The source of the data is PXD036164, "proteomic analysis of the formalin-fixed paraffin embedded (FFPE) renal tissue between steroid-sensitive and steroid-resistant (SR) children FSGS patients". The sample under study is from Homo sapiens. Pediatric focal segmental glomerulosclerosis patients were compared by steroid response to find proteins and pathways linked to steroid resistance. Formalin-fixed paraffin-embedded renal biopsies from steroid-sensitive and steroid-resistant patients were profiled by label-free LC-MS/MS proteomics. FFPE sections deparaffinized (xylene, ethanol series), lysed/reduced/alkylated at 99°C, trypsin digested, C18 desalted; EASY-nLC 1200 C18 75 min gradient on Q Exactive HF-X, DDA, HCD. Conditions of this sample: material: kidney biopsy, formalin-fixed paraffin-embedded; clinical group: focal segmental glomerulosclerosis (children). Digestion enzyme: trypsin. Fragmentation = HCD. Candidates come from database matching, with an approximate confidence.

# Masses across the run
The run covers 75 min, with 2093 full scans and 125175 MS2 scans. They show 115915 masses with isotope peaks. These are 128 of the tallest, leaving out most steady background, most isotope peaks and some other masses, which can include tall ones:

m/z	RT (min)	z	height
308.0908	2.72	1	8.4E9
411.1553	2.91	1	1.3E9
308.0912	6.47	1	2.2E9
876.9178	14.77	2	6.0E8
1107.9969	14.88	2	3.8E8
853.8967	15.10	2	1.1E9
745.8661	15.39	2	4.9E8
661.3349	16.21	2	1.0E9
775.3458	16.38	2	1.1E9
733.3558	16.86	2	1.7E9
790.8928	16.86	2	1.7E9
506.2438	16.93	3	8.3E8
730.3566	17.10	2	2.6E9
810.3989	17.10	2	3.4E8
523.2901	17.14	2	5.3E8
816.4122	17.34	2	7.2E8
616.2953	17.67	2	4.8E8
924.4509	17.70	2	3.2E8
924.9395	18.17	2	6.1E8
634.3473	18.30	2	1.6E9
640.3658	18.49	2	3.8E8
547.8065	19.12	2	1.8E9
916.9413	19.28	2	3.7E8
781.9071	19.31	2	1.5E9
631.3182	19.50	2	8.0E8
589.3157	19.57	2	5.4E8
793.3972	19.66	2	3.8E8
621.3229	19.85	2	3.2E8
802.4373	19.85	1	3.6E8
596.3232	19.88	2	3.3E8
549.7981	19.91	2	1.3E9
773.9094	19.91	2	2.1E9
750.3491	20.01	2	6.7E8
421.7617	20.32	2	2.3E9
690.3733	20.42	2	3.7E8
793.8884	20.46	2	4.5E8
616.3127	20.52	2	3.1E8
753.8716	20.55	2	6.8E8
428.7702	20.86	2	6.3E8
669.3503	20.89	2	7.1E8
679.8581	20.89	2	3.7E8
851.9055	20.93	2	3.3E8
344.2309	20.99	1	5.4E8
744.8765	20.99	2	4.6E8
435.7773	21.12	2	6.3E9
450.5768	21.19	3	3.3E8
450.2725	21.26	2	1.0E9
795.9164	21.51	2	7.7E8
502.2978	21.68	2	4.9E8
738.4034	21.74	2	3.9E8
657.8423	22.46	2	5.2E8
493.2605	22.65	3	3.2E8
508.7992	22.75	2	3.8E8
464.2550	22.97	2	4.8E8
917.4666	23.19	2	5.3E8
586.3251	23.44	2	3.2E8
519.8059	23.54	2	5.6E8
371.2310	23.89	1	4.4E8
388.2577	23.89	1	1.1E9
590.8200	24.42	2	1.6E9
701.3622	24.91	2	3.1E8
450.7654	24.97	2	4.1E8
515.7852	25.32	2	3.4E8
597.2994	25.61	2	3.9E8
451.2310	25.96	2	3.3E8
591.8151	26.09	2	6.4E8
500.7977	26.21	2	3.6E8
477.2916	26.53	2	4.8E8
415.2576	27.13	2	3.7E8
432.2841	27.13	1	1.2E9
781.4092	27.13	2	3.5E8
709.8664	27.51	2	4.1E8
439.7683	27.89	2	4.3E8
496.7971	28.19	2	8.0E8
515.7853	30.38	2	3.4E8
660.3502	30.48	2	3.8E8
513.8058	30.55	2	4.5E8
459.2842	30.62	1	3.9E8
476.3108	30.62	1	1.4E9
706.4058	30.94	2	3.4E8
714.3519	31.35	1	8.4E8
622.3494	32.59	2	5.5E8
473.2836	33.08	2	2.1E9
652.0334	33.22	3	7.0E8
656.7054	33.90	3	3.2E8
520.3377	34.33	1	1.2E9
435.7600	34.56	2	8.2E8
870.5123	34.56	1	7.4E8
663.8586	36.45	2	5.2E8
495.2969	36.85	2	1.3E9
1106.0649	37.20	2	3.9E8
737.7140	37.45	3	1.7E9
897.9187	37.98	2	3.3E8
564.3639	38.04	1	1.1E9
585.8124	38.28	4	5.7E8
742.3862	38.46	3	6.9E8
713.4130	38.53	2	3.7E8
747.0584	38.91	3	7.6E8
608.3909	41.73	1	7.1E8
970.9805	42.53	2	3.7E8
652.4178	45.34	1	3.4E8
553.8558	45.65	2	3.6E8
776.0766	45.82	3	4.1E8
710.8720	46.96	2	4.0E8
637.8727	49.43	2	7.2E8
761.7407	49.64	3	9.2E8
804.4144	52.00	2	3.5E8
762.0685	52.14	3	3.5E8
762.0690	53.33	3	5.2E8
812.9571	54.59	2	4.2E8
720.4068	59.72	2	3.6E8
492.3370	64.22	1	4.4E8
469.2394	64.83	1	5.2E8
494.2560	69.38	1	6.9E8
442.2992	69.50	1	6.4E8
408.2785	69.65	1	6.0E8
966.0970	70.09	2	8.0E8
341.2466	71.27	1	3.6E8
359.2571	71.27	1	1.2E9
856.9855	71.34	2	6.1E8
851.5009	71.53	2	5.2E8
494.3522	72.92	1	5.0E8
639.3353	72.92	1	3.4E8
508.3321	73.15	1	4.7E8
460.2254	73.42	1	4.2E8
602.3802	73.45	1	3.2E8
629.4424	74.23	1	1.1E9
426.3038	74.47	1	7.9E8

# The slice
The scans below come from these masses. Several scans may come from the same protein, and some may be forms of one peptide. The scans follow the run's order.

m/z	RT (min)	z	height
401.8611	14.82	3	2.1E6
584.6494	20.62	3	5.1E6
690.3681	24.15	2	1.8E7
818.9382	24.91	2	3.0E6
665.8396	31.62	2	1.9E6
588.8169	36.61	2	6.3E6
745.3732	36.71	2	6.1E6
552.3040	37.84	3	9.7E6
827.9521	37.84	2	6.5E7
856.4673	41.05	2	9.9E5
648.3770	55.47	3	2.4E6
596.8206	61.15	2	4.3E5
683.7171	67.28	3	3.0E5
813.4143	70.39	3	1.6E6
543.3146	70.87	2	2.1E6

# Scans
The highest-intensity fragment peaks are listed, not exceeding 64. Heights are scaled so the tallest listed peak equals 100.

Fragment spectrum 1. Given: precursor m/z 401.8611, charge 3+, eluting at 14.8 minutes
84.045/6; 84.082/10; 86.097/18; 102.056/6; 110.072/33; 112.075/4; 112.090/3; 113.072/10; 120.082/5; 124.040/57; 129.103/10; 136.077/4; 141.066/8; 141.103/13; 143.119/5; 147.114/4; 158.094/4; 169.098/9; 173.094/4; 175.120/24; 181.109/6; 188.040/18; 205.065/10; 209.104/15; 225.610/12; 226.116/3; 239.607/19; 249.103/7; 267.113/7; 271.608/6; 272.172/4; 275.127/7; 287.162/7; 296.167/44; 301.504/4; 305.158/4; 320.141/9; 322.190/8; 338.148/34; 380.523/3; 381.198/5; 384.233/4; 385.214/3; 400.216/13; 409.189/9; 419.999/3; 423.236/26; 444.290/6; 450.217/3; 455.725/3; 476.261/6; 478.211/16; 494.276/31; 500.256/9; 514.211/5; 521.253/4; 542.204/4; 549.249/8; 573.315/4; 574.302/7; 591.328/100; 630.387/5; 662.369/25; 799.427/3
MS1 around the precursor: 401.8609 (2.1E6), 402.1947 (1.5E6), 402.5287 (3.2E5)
Ion assignments:
- y5, 591.33
- y5 2+, 296.17
- int. AEH, 338.15
- immonium H, 110.07
- y4, 494.28
- y3, 423.24
- y6, 662.37
- y1, 175.12
- b5-CH4SO, 478.21
- int. HA, 209.10
- int. AP-CO, 141.10
- y7 2+, 400.22
- b2, 205.07
- y9 2+, 500.26
- int. AP, 169.10
- y2, 322.19
- b6-CH4SO, 549.25
- b2-CH4SO, 141.07
- y5-NH3, 574.30
- y5-H2O 2+, 287.16
- int. HA-CO, 181.11
- immonium E, 102.06
- b5 2+, 271.61
- y4-H2O, 476.26
- immonium E-H2O, 84.05
- immonium F, 120.08
- a5, 514.21
- int. AT, 173.09
- y1-NH3, 158.09
- y2-NH3, 305.16
- b5, 542.20
- y5-H2O, 573.32
- y7, 799.43
Hits: {"GM[Oxidation]AEHAPATFR": "99%"}
Source protein: N-acetyltransferase 8 (NAT8, Q9UHE5) (or a close relative)

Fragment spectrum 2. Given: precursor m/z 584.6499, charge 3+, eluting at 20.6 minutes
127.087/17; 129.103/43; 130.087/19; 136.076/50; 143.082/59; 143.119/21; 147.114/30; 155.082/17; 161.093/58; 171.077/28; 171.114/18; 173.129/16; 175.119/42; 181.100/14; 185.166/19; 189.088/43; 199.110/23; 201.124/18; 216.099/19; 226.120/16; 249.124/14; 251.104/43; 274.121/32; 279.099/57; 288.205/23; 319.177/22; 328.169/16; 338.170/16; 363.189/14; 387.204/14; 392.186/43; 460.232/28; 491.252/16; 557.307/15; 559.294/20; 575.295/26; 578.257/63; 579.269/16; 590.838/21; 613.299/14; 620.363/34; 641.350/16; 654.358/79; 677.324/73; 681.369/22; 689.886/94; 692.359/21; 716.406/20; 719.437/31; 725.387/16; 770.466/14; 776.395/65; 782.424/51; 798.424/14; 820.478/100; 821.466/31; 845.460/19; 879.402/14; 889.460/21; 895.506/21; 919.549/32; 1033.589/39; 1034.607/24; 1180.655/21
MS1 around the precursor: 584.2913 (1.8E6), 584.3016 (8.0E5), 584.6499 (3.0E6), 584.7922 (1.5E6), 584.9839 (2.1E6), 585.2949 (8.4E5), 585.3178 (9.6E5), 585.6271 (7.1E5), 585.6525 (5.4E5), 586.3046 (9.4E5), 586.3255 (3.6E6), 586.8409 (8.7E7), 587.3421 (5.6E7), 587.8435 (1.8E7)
Ion assignments:
- y7, 820.48
- y12 2+, 689.89
- a2, 161.09
- y15 2+, 782.42
- y1-H2O, 129.10
- b2, 189.09
- y9, 1033.59
- y5, 620.36
- y8, 919.55
- y6, 719.44
- y1, 147.11
- b2-H2O, 171.08
- y12-NH3 2+, 681.37
- y10, 1180.66
- y10 2+, 590.84
- y13-H2O 2+, 716.41
- int. TGG, 216.10
- y1-NH3, 130.09
- int. GAP, 226.12
- y11 2+, 641.35
- y3, 363.19
Hits: {"STGGAPTFNVTVTK[Dimethyl]TDK": "85%"}
Source protein: Profilin-1 (PFN1, P07737)

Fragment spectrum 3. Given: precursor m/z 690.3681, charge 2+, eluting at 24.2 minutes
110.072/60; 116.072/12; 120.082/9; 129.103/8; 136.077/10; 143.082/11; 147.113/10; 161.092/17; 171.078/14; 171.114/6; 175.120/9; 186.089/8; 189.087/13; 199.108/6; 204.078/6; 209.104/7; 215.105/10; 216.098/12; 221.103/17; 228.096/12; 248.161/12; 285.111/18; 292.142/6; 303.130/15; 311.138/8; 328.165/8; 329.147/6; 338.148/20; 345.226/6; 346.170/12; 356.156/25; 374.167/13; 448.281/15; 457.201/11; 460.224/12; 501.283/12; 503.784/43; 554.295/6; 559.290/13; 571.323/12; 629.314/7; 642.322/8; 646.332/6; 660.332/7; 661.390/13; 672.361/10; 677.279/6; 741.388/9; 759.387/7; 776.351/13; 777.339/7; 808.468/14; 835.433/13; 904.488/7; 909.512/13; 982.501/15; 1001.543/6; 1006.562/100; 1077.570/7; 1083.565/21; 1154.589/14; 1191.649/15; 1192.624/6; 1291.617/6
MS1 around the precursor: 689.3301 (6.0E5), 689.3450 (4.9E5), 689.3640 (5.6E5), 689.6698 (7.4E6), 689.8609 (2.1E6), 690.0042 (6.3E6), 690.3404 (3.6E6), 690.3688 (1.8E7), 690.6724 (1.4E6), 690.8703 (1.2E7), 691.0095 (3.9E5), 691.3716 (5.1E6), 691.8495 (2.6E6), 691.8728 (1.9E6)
Relative to scan 2, the neutral mass is about 372.21 Da lighter. The peaks in common include scan 2's b2 and y1. Moved by the same mass, divided by the ion's charge: scan 2's y5 to 248.16 (y2 here), y7 to 448.28 (y4 here), y9 to 661.39 (y6 here), y12 2+ to 503.78 (y9 2+ here).
Ion assignments:
- y9, 1006.56
- y9 2+, 503.78
- b5-H2O, 356.16
- a2, 161.09
- b4, 303.13
- y4, 448.28
- y12, 1191.65
- y7, 808.47
- b2-H2O, 171.08
- b5, 374.17
- y11-NH3 2+, 559.29
- y6, 661.39
- y8, 909.51
- b2, 189.09
- int. TGG, 216.10
- y2, 248.16
- int. PTFN, 460.22
- b3-H2O, 228.10
- y1, 147.11
- immonium F, 120.08
- int. GGA, 186.09
- y1-H2O, 129.10
- int. PT, 199.11
- int. PT-CO, 171.11
Hits: {"STGGAPTFNVTVTK": "99%"}
Source protein: Profilin-1 (PFN1, P07737)

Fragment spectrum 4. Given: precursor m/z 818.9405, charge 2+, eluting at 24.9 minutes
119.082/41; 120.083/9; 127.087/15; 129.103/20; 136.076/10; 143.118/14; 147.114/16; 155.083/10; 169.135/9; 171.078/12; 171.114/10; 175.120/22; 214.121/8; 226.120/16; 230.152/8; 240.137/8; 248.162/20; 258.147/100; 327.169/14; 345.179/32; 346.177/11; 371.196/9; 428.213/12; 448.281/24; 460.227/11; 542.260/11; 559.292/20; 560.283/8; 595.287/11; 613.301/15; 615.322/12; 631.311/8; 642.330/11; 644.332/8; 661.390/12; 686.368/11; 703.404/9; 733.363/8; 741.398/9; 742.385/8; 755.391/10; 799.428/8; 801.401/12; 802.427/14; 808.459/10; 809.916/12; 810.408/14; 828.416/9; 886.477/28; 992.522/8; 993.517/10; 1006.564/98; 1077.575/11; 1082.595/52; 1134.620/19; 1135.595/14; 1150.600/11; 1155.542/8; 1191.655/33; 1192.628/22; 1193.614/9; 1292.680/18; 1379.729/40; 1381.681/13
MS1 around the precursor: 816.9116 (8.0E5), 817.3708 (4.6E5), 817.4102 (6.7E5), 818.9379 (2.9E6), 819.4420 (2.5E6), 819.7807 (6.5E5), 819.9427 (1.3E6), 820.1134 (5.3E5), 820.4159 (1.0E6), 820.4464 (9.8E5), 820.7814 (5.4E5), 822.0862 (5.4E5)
Against scan 3, the neutral mass is about 257.14 Da heavier. The peaks in common include that scan's y1, y2, y4, y6, y7, y9 and y12. Moved by the same mass: that scan's b5 to 631.31 (b7 here).
Ion assignments:
- b2, 258.15
- y9, 1006.56
- y14, 1379.73
- y12, 1191.66
- b3, 345.18
- y4, 448.28
- y11-NH3 2+, 559.29
- y2, 248.16
- y1-H2O, 129.10
- y11, 1134.62
- y13, 1292.68
- y1, 147.11
- int. GAP, 226.12
- b7-H2O, 613.30
- b3-H2O, 327.17
- y6, 661.39
- b4-H2O, 428.21
- int. PTF, 346.18
- b6-H2O, 542.26
- y7, 808.46
- immonium F, 120.08
- int. NV, 214.12
- a2, 230.15
- b2-H2O, 240.14
- b7, 631.31
Hits: {"TK[Formyl]STGGAPTFNVTVTK": "75%", "[Formyl]-TKSTGGAPTFNVTVTK": "10%"}
Source protein: Profilin-1 (PFN1, P07737)

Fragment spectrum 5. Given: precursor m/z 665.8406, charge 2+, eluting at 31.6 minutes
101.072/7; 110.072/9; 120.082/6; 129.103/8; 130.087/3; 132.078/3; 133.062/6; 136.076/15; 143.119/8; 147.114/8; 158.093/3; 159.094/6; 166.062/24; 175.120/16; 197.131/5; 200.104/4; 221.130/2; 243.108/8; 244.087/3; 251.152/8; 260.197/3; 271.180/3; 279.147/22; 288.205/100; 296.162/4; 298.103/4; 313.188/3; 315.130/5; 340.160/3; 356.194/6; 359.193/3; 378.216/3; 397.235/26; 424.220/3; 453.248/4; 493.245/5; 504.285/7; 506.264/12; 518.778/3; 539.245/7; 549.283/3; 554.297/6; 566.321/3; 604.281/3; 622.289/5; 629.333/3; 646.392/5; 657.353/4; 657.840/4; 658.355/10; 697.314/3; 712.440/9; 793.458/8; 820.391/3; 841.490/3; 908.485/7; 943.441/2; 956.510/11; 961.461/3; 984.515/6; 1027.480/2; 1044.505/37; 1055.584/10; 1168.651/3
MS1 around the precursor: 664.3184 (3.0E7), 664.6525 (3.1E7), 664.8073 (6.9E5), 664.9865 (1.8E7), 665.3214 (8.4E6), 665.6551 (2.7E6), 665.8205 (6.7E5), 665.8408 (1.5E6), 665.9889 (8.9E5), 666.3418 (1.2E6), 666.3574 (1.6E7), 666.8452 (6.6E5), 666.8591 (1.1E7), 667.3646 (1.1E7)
Ion assignments: no assignments
Hits: none found

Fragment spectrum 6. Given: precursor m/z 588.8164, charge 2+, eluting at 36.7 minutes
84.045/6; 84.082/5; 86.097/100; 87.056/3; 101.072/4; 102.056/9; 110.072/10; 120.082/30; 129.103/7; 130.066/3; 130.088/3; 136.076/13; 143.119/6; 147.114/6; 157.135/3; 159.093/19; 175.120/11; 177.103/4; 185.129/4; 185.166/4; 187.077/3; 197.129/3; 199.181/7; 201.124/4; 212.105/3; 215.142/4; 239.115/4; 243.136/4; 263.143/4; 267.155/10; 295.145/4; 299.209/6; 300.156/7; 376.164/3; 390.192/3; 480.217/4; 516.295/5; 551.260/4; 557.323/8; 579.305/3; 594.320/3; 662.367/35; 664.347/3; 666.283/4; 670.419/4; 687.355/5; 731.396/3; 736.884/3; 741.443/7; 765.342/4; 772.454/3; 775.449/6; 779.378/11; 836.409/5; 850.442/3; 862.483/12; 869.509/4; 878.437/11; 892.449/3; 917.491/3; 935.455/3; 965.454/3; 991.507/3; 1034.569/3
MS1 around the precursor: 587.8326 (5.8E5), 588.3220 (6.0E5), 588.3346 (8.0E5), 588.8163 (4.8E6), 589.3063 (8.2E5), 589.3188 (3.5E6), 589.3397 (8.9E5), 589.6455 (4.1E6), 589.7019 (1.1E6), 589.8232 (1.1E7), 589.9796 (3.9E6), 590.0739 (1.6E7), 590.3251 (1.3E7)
Ion assignments:
- immonium L/I, 86.10
- y5, 662.37
- immonium W, 159.09
- immonium Y, 136.08
- y7, 862.48
- y1, 175.12
- y6, 775.45
- immonium Q-NH3, 84.05
- int. SL, 201.12
- a2, 101.07
- int. PV, 197.13
Hits: {"AGWSLPVQYR": "40%"}
Source protein: Aminomethyltransferase, mitochondrial (AMT, P48728), if the peptide is right

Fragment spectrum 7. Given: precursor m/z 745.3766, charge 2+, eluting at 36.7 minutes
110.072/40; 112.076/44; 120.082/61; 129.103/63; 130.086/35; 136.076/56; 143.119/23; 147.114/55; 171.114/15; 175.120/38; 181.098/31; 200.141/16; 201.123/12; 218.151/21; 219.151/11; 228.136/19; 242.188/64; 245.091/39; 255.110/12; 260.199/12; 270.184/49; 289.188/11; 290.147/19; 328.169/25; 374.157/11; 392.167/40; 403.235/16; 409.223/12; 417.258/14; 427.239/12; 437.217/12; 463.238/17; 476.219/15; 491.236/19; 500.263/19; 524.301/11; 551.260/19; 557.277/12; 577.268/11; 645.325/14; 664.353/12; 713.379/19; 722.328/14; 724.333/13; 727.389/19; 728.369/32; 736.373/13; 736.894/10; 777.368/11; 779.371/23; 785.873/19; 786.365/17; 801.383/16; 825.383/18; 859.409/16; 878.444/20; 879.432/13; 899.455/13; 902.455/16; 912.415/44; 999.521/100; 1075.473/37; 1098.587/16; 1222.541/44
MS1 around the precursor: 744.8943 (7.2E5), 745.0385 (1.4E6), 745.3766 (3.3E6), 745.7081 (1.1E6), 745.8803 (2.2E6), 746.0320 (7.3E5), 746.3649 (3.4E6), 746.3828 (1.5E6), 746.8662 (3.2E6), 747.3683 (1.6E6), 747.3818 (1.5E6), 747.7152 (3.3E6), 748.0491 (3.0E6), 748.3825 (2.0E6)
Ion assignments:
- y8, 999.52
- y2-H2O, 242.19
- y1-H2O, 129.10
- immonium F, 120.08
- immonium Y, 136.08
- y1, 147.11
- b3, 392.17
- y1-NH3, 130.09
- b2-CH4SO, 181.10
- b3-CH4SO, 328.17
- y8 2+, 500.26
- precursor-CH4SO 2+, 713.38
- b4, 491.24
- a4, 463.24
- y9, 1098.59
- y7, 902.46
- int. PTNY, 476.22
- precursor-H2O 2+, 736.37
- y2, 260.20
- b4-CH4SO, 427.24
- b3-H2O, 374.16
Hits: {"M[Oxidation]PFVPTNYYTLK": "90%"}
Source protein: Aminomethyltransferase, mitochondrial (AMT, P48728)

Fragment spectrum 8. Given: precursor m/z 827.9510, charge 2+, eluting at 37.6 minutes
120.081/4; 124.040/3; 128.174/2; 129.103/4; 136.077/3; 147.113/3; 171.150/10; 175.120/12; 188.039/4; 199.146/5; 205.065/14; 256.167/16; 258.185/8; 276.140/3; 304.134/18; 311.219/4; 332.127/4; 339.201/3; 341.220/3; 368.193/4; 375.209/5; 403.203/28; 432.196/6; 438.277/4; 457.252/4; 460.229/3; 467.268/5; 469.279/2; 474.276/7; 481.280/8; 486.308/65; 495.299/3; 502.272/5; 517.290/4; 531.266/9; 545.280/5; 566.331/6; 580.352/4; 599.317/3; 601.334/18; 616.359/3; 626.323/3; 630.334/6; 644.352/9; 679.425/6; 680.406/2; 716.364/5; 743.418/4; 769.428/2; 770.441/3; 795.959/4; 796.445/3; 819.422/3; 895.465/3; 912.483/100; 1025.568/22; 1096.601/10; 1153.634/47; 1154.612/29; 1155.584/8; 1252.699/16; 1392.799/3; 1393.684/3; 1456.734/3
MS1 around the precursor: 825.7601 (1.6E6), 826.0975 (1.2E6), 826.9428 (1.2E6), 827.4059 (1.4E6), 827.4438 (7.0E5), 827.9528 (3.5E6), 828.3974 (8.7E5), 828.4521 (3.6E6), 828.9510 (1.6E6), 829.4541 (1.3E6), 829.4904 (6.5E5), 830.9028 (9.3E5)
Ion assignments:
- y8, 912.48
- y4, 486.31
- y11, 1153.63
- b4, 403.20
- y9, 1025.57
- y5, 601.33
- int. VGM[Oxidation], 304.13
- b3, 256.17
- y12, 1252.70
- int. GM[Oxidation], 205.07
- y1, 175.12
- a2, 171.15
- y10, 1096.60
- a5, 474.28
- b7-CH4SO, 566.33
- b7, 630.33
- b5, 502.27
- a4, 375.21
- b2, 199.15
- y6, 716.36
- b8, 743.42
- b5-CH4SO, 438.28
- b6-CH4SO, 495.30
- int. VGAL, 341.22
- y8-NH3, 895.47
- y4-NH3, 469.28
Hits: {"VVGM[Oxidation]VGALPVDDPTLR": "99%"}
Source protein: N-acetyltransferase 8 (NAT8, Q9UHE5)

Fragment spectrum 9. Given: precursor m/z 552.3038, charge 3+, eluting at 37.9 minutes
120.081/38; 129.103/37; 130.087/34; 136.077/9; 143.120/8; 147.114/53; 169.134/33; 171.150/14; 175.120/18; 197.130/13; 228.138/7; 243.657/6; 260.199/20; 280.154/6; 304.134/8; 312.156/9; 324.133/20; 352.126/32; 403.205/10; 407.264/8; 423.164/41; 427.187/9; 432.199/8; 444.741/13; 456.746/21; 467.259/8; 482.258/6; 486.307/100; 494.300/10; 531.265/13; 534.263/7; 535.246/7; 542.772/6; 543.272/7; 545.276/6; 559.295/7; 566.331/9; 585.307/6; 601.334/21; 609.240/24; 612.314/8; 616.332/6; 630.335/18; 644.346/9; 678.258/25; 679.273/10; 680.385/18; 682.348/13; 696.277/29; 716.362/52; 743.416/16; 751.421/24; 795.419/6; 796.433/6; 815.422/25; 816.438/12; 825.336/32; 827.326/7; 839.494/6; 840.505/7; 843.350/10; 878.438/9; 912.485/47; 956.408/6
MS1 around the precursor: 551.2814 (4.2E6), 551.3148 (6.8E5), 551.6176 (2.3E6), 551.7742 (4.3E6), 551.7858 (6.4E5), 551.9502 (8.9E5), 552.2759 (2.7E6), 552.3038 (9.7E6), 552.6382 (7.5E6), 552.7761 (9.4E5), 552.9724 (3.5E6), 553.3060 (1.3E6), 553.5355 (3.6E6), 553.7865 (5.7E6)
Same neutral mass as scan 8, in a different charge state and at about the same time. Recurring here: that scan's b4, b7, b8, y1, y4, y5, y6 and y8.
Ion assignments:
- y4, 486.31
- y6, 716.36
- y8, 912.49
- y5, 601.33
- y8 2+, 456.75
- y1, 175.12
- b7, 630.34
- b8, 743.42
- a2, 171.15
- b4, 403.21
- int. PVD, 312.16
- int. PVDD, 427.19
- b7-CH4SO, 566.33
- int. VGM[Oxidation], 304.13
- b6, 559.30
- int. VGA, 228.14
- y4 2+, 243.66
Hits: {"VVGM[Oxidation]VGALPVDDPTLR": "99%"}
Source protein: N-acetyltransferase 8 (NAT8, Q9UHE5)

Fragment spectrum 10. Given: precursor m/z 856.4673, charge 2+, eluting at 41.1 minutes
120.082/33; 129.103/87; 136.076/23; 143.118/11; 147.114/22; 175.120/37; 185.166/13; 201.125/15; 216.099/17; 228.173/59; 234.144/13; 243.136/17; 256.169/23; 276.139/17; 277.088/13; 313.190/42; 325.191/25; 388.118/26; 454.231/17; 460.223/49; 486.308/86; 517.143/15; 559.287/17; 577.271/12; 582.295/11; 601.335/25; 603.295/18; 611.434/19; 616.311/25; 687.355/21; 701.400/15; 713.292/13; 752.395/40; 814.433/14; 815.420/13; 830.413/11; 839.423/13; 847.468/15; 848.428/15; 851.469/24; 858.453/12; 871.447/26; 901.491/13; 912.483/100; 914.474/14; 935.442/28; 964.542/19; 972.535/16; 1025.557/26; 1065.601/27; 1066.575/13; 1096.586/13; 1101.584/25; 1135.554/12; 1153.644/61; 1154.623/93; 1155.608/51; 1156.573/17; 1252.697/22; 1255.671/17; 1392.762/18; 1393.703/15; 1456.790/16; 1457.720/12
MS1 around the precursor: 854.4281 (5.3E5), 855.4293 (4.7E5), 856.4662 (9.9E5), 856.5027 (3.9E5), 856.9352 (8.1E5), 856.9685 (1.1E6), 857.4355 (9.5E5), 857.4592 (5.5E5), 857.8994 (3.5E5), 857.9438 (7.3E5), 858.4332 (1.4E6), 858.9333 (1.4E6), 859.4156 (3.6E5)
Against scan 9, this peptide measures about 57.03 Da heavier. The peaks in common include scan 9's y1, y4, y5 and y8. Shifted by that mass: that scan's b6 to 616.31, b7 to 687.36.
Ion assignments:
- y8, 912.48
- a1, 129.10
- y4, 486.31
- y11, 1153.64
- a2, 228.17
- b4, 460.22
- b3, 313.19
- y1, 175.12
- y9, 1025.56
- b6, 616.31
- y5, 601.34
- b2, 256.17
- y12, 1252.70
- b7, 687.36
- y14-CH4SO, 1392.76
- b5, 559.29
- precursor-H2O 2+, 847.47
- y7, 815.42
- y10, 1096.59
Hits: {"[Carbamidomethyl]-VVGM[Oxidation]VGALPVDDPTLR": "75%"}
Source protein: N-acetyltransferase 8 (NAT8, Q9UHE5), if the peptide is right

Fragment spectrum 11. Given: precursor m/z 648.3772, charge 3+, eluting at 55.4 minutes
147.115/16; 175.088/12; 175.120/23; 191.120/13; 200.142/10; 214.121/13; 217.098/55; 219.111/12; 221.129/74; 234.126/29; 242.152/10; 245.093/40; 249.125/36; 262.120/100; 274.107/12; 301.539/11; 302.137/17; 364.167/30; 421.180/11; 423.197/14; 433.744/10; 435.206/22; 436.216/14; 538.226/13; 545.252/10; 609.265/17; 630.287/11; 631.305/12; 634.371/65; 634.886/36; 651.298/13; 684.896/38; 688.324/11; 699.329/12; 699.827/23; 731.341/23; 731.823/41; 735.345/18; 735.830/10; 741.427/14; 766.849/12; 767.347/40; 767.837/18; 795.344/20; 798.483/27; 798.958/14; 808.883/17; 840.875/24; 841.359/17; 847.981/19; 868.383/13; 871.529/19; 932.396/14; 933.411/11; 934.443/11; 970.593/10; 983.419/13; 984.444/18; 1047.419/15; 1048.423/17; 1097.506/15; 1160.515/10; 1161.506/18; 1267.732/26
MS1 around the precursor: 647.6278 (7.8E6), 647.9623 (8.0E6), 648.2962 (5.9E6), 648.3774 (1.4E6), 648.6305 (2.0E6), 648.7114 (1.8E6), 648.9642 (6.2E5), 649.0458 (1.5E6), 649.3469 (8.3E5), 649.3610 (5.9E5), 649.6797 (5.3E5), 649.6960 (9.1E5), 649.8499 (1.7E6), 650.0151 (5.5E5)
Ion assignments:
- a2, 221.13
- y12 2+, 634.37
- y13 2+, 684.90
- b2, 249.13
- y12, 1267.73
- y1, 175.12
- y8, 871.53
- y16 2+, 847.98
- y14 2+, 741.43
- y9, 970.59
Hits: {"TFVNITPAEVGVLVGK[Dimethyl]DR": "35%"}
Source protein: Profilin-1 (PFN1, P07737), if the peptide is right

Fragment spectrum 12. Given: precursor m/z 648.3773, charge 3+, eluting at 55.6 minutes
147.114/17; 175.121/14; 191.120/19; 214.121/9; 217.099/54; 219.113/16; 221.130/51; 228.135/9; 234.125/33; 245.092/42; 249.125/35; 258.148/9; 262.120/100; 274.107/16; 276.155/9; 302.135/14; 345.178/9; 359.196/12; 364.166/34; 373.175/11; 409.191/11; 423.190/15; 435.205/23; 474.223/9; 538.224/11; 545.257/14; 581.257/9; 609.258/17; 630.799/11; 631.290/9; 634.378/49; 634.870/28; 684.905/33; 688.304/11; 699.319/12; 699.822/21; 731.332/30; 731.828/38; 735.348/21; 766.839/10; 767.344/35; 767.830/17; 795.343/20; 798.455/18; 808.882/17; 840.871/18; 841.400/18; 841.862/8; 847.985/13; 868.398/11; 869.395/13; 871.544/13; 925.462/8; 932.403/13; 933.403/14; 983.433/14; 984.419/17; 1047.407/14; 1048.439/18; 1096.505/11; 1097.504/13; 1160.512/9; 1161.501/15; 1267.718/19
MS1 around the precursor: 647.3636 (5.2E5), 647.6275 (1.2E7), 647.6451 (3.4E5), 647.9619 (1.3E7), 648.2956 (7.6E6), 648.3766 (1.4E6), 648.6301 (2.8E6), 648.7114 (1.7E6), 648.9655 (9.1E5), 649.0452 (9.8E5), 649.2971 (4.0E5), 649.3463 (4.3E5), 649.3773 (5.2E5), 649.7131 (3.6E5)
Ion assignments:
- a2, 221.13
- y12 2+, 634.38
- b2, 249.13
- y13 2+, 684.91
- y12, 1267.72
- y15 2+, 798.46
- y1, 175.12
- y16 2+, 847.99
- y8, 871.54
Hits: {"TFVNITPAEVGVLVGK[Dimethyl]DR": "35%"}
Source protein: Profilin-1 (PFN1, P07737), if the peptide is right

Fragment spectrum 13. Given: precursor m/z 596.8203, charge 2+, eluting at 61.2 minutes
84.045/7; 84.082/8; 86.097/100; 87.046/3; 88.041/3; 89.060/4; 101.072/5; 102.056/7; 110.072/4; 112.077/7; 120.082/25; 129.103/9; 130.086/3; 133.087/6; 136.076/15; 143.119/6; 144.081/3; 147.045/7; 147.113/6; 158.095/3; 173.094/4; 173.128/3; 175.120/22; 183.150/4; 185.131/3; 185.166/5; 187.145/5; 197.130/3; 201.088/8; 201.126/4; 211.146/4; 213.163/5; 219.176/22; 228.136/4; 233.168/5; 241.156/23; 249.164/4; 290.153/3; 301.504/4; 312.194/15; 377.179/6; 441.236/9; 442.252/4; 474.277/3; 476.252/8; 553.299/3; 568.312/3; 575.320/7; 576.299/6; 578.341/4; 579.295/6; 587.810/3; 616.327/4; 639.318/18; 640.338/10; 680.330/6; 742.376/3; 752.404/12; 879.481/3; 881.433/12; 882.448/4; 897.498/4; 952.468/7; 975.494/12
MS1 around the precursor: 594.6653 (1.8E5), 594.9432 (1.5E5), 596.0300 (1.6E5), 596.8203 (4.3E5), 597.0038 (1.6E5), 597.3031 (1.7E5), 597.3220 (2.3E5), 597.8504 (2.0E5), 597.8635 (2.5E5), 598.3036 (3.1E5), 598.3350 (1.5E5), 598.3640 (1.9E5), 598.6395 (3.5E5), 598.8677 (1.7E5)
Ion assignments:
- immonium L/I, 86.10
- b2, 241.16
- y1, 175.12
- y5, 639.32
- b3, 312.19
- immonium Y, 136.08
- y6, 752.40
- y7, 881.43
- b4, 441.24
- y4, 476.25
- int. AE, 201.09
- y8, 952.47
- immonium E, 102.06
- immonium E-H2O, 84.05
- y3, 377.18
- a2, 213.16
- int. AE-CO, 173.09
- y1-NH3, 158.10
- int. LA, 185.13
- immonium D, 88.04
- precursor-H2O 2+, 587.81
Hits: {"[Formyl]-VLAELYVSDR": "85%"}
Source protein: Asparagine--tRNA ligase, cytoplasmic (NARS1, O43776)

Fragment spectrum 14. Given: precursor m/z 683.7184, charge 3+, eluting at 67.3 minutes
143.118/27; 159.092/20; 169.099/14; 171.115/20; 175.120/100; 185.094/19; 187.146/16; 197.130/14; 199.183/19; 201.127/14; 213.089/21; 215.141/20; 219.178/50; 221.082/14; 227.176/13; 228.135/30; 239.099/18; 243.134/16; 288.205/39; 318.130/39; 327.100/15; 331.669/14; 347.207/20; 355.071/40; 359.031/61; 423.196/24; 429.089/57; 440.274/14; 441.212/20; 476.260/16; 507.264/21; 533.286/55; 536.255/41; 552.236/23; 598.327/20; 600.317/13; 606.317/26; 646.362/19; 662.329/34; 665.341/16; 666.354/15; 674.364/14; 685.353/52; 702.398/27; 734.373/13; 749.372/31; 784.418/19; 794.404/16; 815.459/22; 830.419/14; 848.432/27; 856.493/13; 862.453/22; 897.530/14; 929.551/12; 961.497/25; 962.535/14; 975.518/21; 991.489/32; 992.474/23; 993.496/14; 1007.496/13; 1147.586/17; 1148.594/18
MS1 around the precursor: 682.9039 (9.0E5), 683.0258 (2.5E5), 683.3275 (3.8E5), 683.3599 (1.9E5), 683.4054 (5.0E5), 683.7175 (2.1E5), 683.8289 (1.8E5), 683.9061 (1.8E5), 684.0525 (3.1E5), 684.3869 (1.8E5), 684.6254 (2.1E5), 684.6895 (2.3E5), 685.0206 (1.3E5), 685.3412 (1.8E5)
Ion assignments:
- y1, 175.12
- y6, 662.33
- y7, 749.37
- y8, 848.43
- b6, 606.32
- y9, 961.50
- b8, 862.45
- b5, 507.26
- b9, 975.52
- a2, 197.13
- y8-H2O, 830.42
- y6 2+, 331.67
- b7, 734.37
Hits: {"[Gln->pyro-Glu]-QLGPQVQQIILVSPM[Oxidation]GVSR": "99%"}
Source protein: General vesicular transport factor p115 (USO1, O60763)

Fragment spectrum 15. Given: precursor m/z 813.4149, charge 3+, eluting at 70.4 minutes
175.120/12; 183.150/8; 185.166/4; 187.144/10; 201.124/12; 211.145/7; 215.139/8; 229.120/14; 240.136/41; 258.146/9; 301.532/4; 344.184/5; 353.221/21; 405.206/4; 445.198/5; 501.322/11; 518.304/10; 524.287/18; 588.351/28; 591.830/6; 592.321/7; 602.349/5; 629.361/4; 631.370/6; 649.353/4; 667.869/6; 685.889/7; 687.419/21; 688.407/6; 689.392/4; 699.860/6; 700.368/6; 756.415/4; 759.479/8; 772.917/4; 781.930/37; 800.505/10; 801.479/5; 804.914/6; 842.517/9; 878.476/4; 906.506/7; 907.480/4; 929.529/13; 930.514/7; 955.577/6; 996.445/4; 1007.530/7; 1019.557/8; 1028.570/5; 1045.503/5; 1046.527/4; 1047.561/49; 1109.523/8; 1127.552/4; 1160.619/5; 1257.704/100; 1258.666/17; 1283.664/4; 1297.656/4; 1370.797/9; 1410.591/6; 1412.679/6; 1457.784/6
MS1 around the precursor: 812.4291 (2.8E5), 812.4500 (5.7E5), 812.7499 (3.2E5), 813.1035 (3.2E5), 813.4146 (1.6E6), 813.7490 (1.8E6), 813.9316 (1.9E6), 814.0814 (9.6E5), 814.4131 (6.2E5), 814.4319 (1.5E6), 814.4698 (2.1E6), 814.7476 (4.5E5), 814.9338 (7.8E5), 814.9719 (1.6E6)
Ion assignments:
- y6, 588.35
- y7, 687.42
- y9, 929.53
- y1, 175.12
- y5, 501.32
- y8, 800.51
- b10, 1109.52
- b13, 1410.59
- b9, 996.45
Hits: {"AVC[Trioxidation]GFHLGYLDGEVELVSGVVAR": "35%"}
Source protein: Synaptic vesicle membrane protein VAT-1 homolog (VAT1, Q99536), if the peptide is right

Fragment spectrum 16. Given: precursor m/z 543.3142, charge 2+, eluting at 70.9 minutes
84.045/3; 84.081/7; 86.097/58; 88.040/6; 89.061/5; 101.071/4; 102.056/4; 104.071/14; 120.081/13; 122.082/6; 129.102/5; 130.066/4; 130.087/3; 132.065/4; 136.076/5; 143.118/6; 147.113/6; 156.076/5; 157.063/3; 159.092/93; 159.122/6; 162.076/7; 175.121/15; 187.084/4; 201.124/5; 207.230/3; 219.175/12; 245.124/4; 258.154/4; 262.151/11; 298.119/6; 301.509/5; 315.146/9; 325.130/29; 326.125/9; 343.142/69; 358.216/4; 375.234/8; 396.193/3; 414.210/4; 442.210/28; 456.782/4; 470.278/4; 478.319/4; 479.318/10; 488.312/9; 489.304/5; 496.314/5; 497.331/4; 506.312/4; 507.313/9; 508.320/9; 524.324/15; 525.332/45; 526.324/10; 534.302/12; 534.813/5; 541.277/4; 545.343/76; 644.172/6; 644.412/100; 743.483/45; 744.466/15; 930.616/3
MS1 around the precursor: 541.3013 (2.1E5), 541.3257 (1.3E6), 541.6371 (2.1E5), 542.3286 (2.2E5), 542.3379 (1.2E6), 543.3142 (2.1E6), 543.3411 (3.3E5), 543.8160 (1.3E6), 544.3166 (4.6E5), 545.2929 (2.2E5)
Ion assignments:
- y6, 644.41
- immonium W, 159.09
- y5, 545.34
- b2, 343.14
- immonium L/I, 86.10
- y7, 743.48
- b2-H2O, 325.13
- b3, 442.21
- y1, 175.12
- precursor-H2O 2+, 534.30
- y2, 262.15
- y4, 488.31
- a2, 315.15
- y3, 375.23
- int. LS, 201.12
- b4, 541.28
- y2-NH3, 245.12
- a3, 414.21
- immonium Q, 101.07
- b1, 157.06
- immonium Q-NH3, 84.05
Hits: {"[Formyl]-QWVVGLLSR": "90%"}
Source protein: N-acetyltransferase 8 (NAT8, Q9UHE5)

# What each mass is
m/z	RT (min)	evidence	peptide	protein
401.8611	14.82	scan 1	GM[Oxidation]AEHAPATFR	NAT8 (or a close relative)
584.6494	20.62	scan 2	STGGAPTFNVTVTK[Dimethyl]TDK	PFN1
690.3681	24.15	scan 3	STGGAPTFNVTVTK	PFN1
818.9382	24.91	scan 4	TK[Formyl]STGGAPTFNVTVTK (site uncertain)	PFN1
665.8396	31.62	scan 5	no label	-
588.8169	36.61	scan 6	AGWSLPVQYR (only a guess)	AMT, if the peptide is right
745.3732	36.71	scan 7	M[Oxidation]PFVPTNYYTLK	AMT
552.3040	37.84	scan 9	VVGM[Oxidation]VGALPVDDPTLR	NAT8
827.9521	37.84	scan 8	VVGM[Oxidation]VGALPVDDPTLR	NAT8
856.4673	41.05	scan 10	[Carbamidomethyl]-VVGM[Oxidation]VGALPVDDPTLR (uncertain)	NAT8, if the peptide is right
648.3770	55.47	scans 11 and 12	TFVNITPAEVGVLVGK[Dimethyl]DR (only a guess)	PFN1, if the peptide is right
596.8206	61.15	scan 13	[Formyl]-VLAELYVSDR	NARS1
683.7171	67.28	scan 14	[Gln->pyro-Glu]-QLGPQVQQIILVSPM[Oxidation]GVSR	USO1
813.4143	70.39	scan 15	AVC[Trioxidation]GFHLGYLDGEVELVSGVVAR (only a guess)	VAT1, if the peptide is right
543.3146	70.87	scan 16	[Formyl]-QWVVGLLSR	NAT8

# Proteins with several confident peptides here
- Scans 1, 8, 9 and 16: 3 peptides of N-acetyltransferase 8 (NAT8, Q9UHE5). These scans cover residues 15-34 and 118-133 of its 227 residues. 1 of the peptides could also come from a close relative. Scan 10 may belong here too.
- Scans 2, 3 and 4: 3 peptides of Profilin-1 (PFN1, P07737). These scans cover residues 90-108 of its 140 residues. Scans 11 and 12 may belong here too.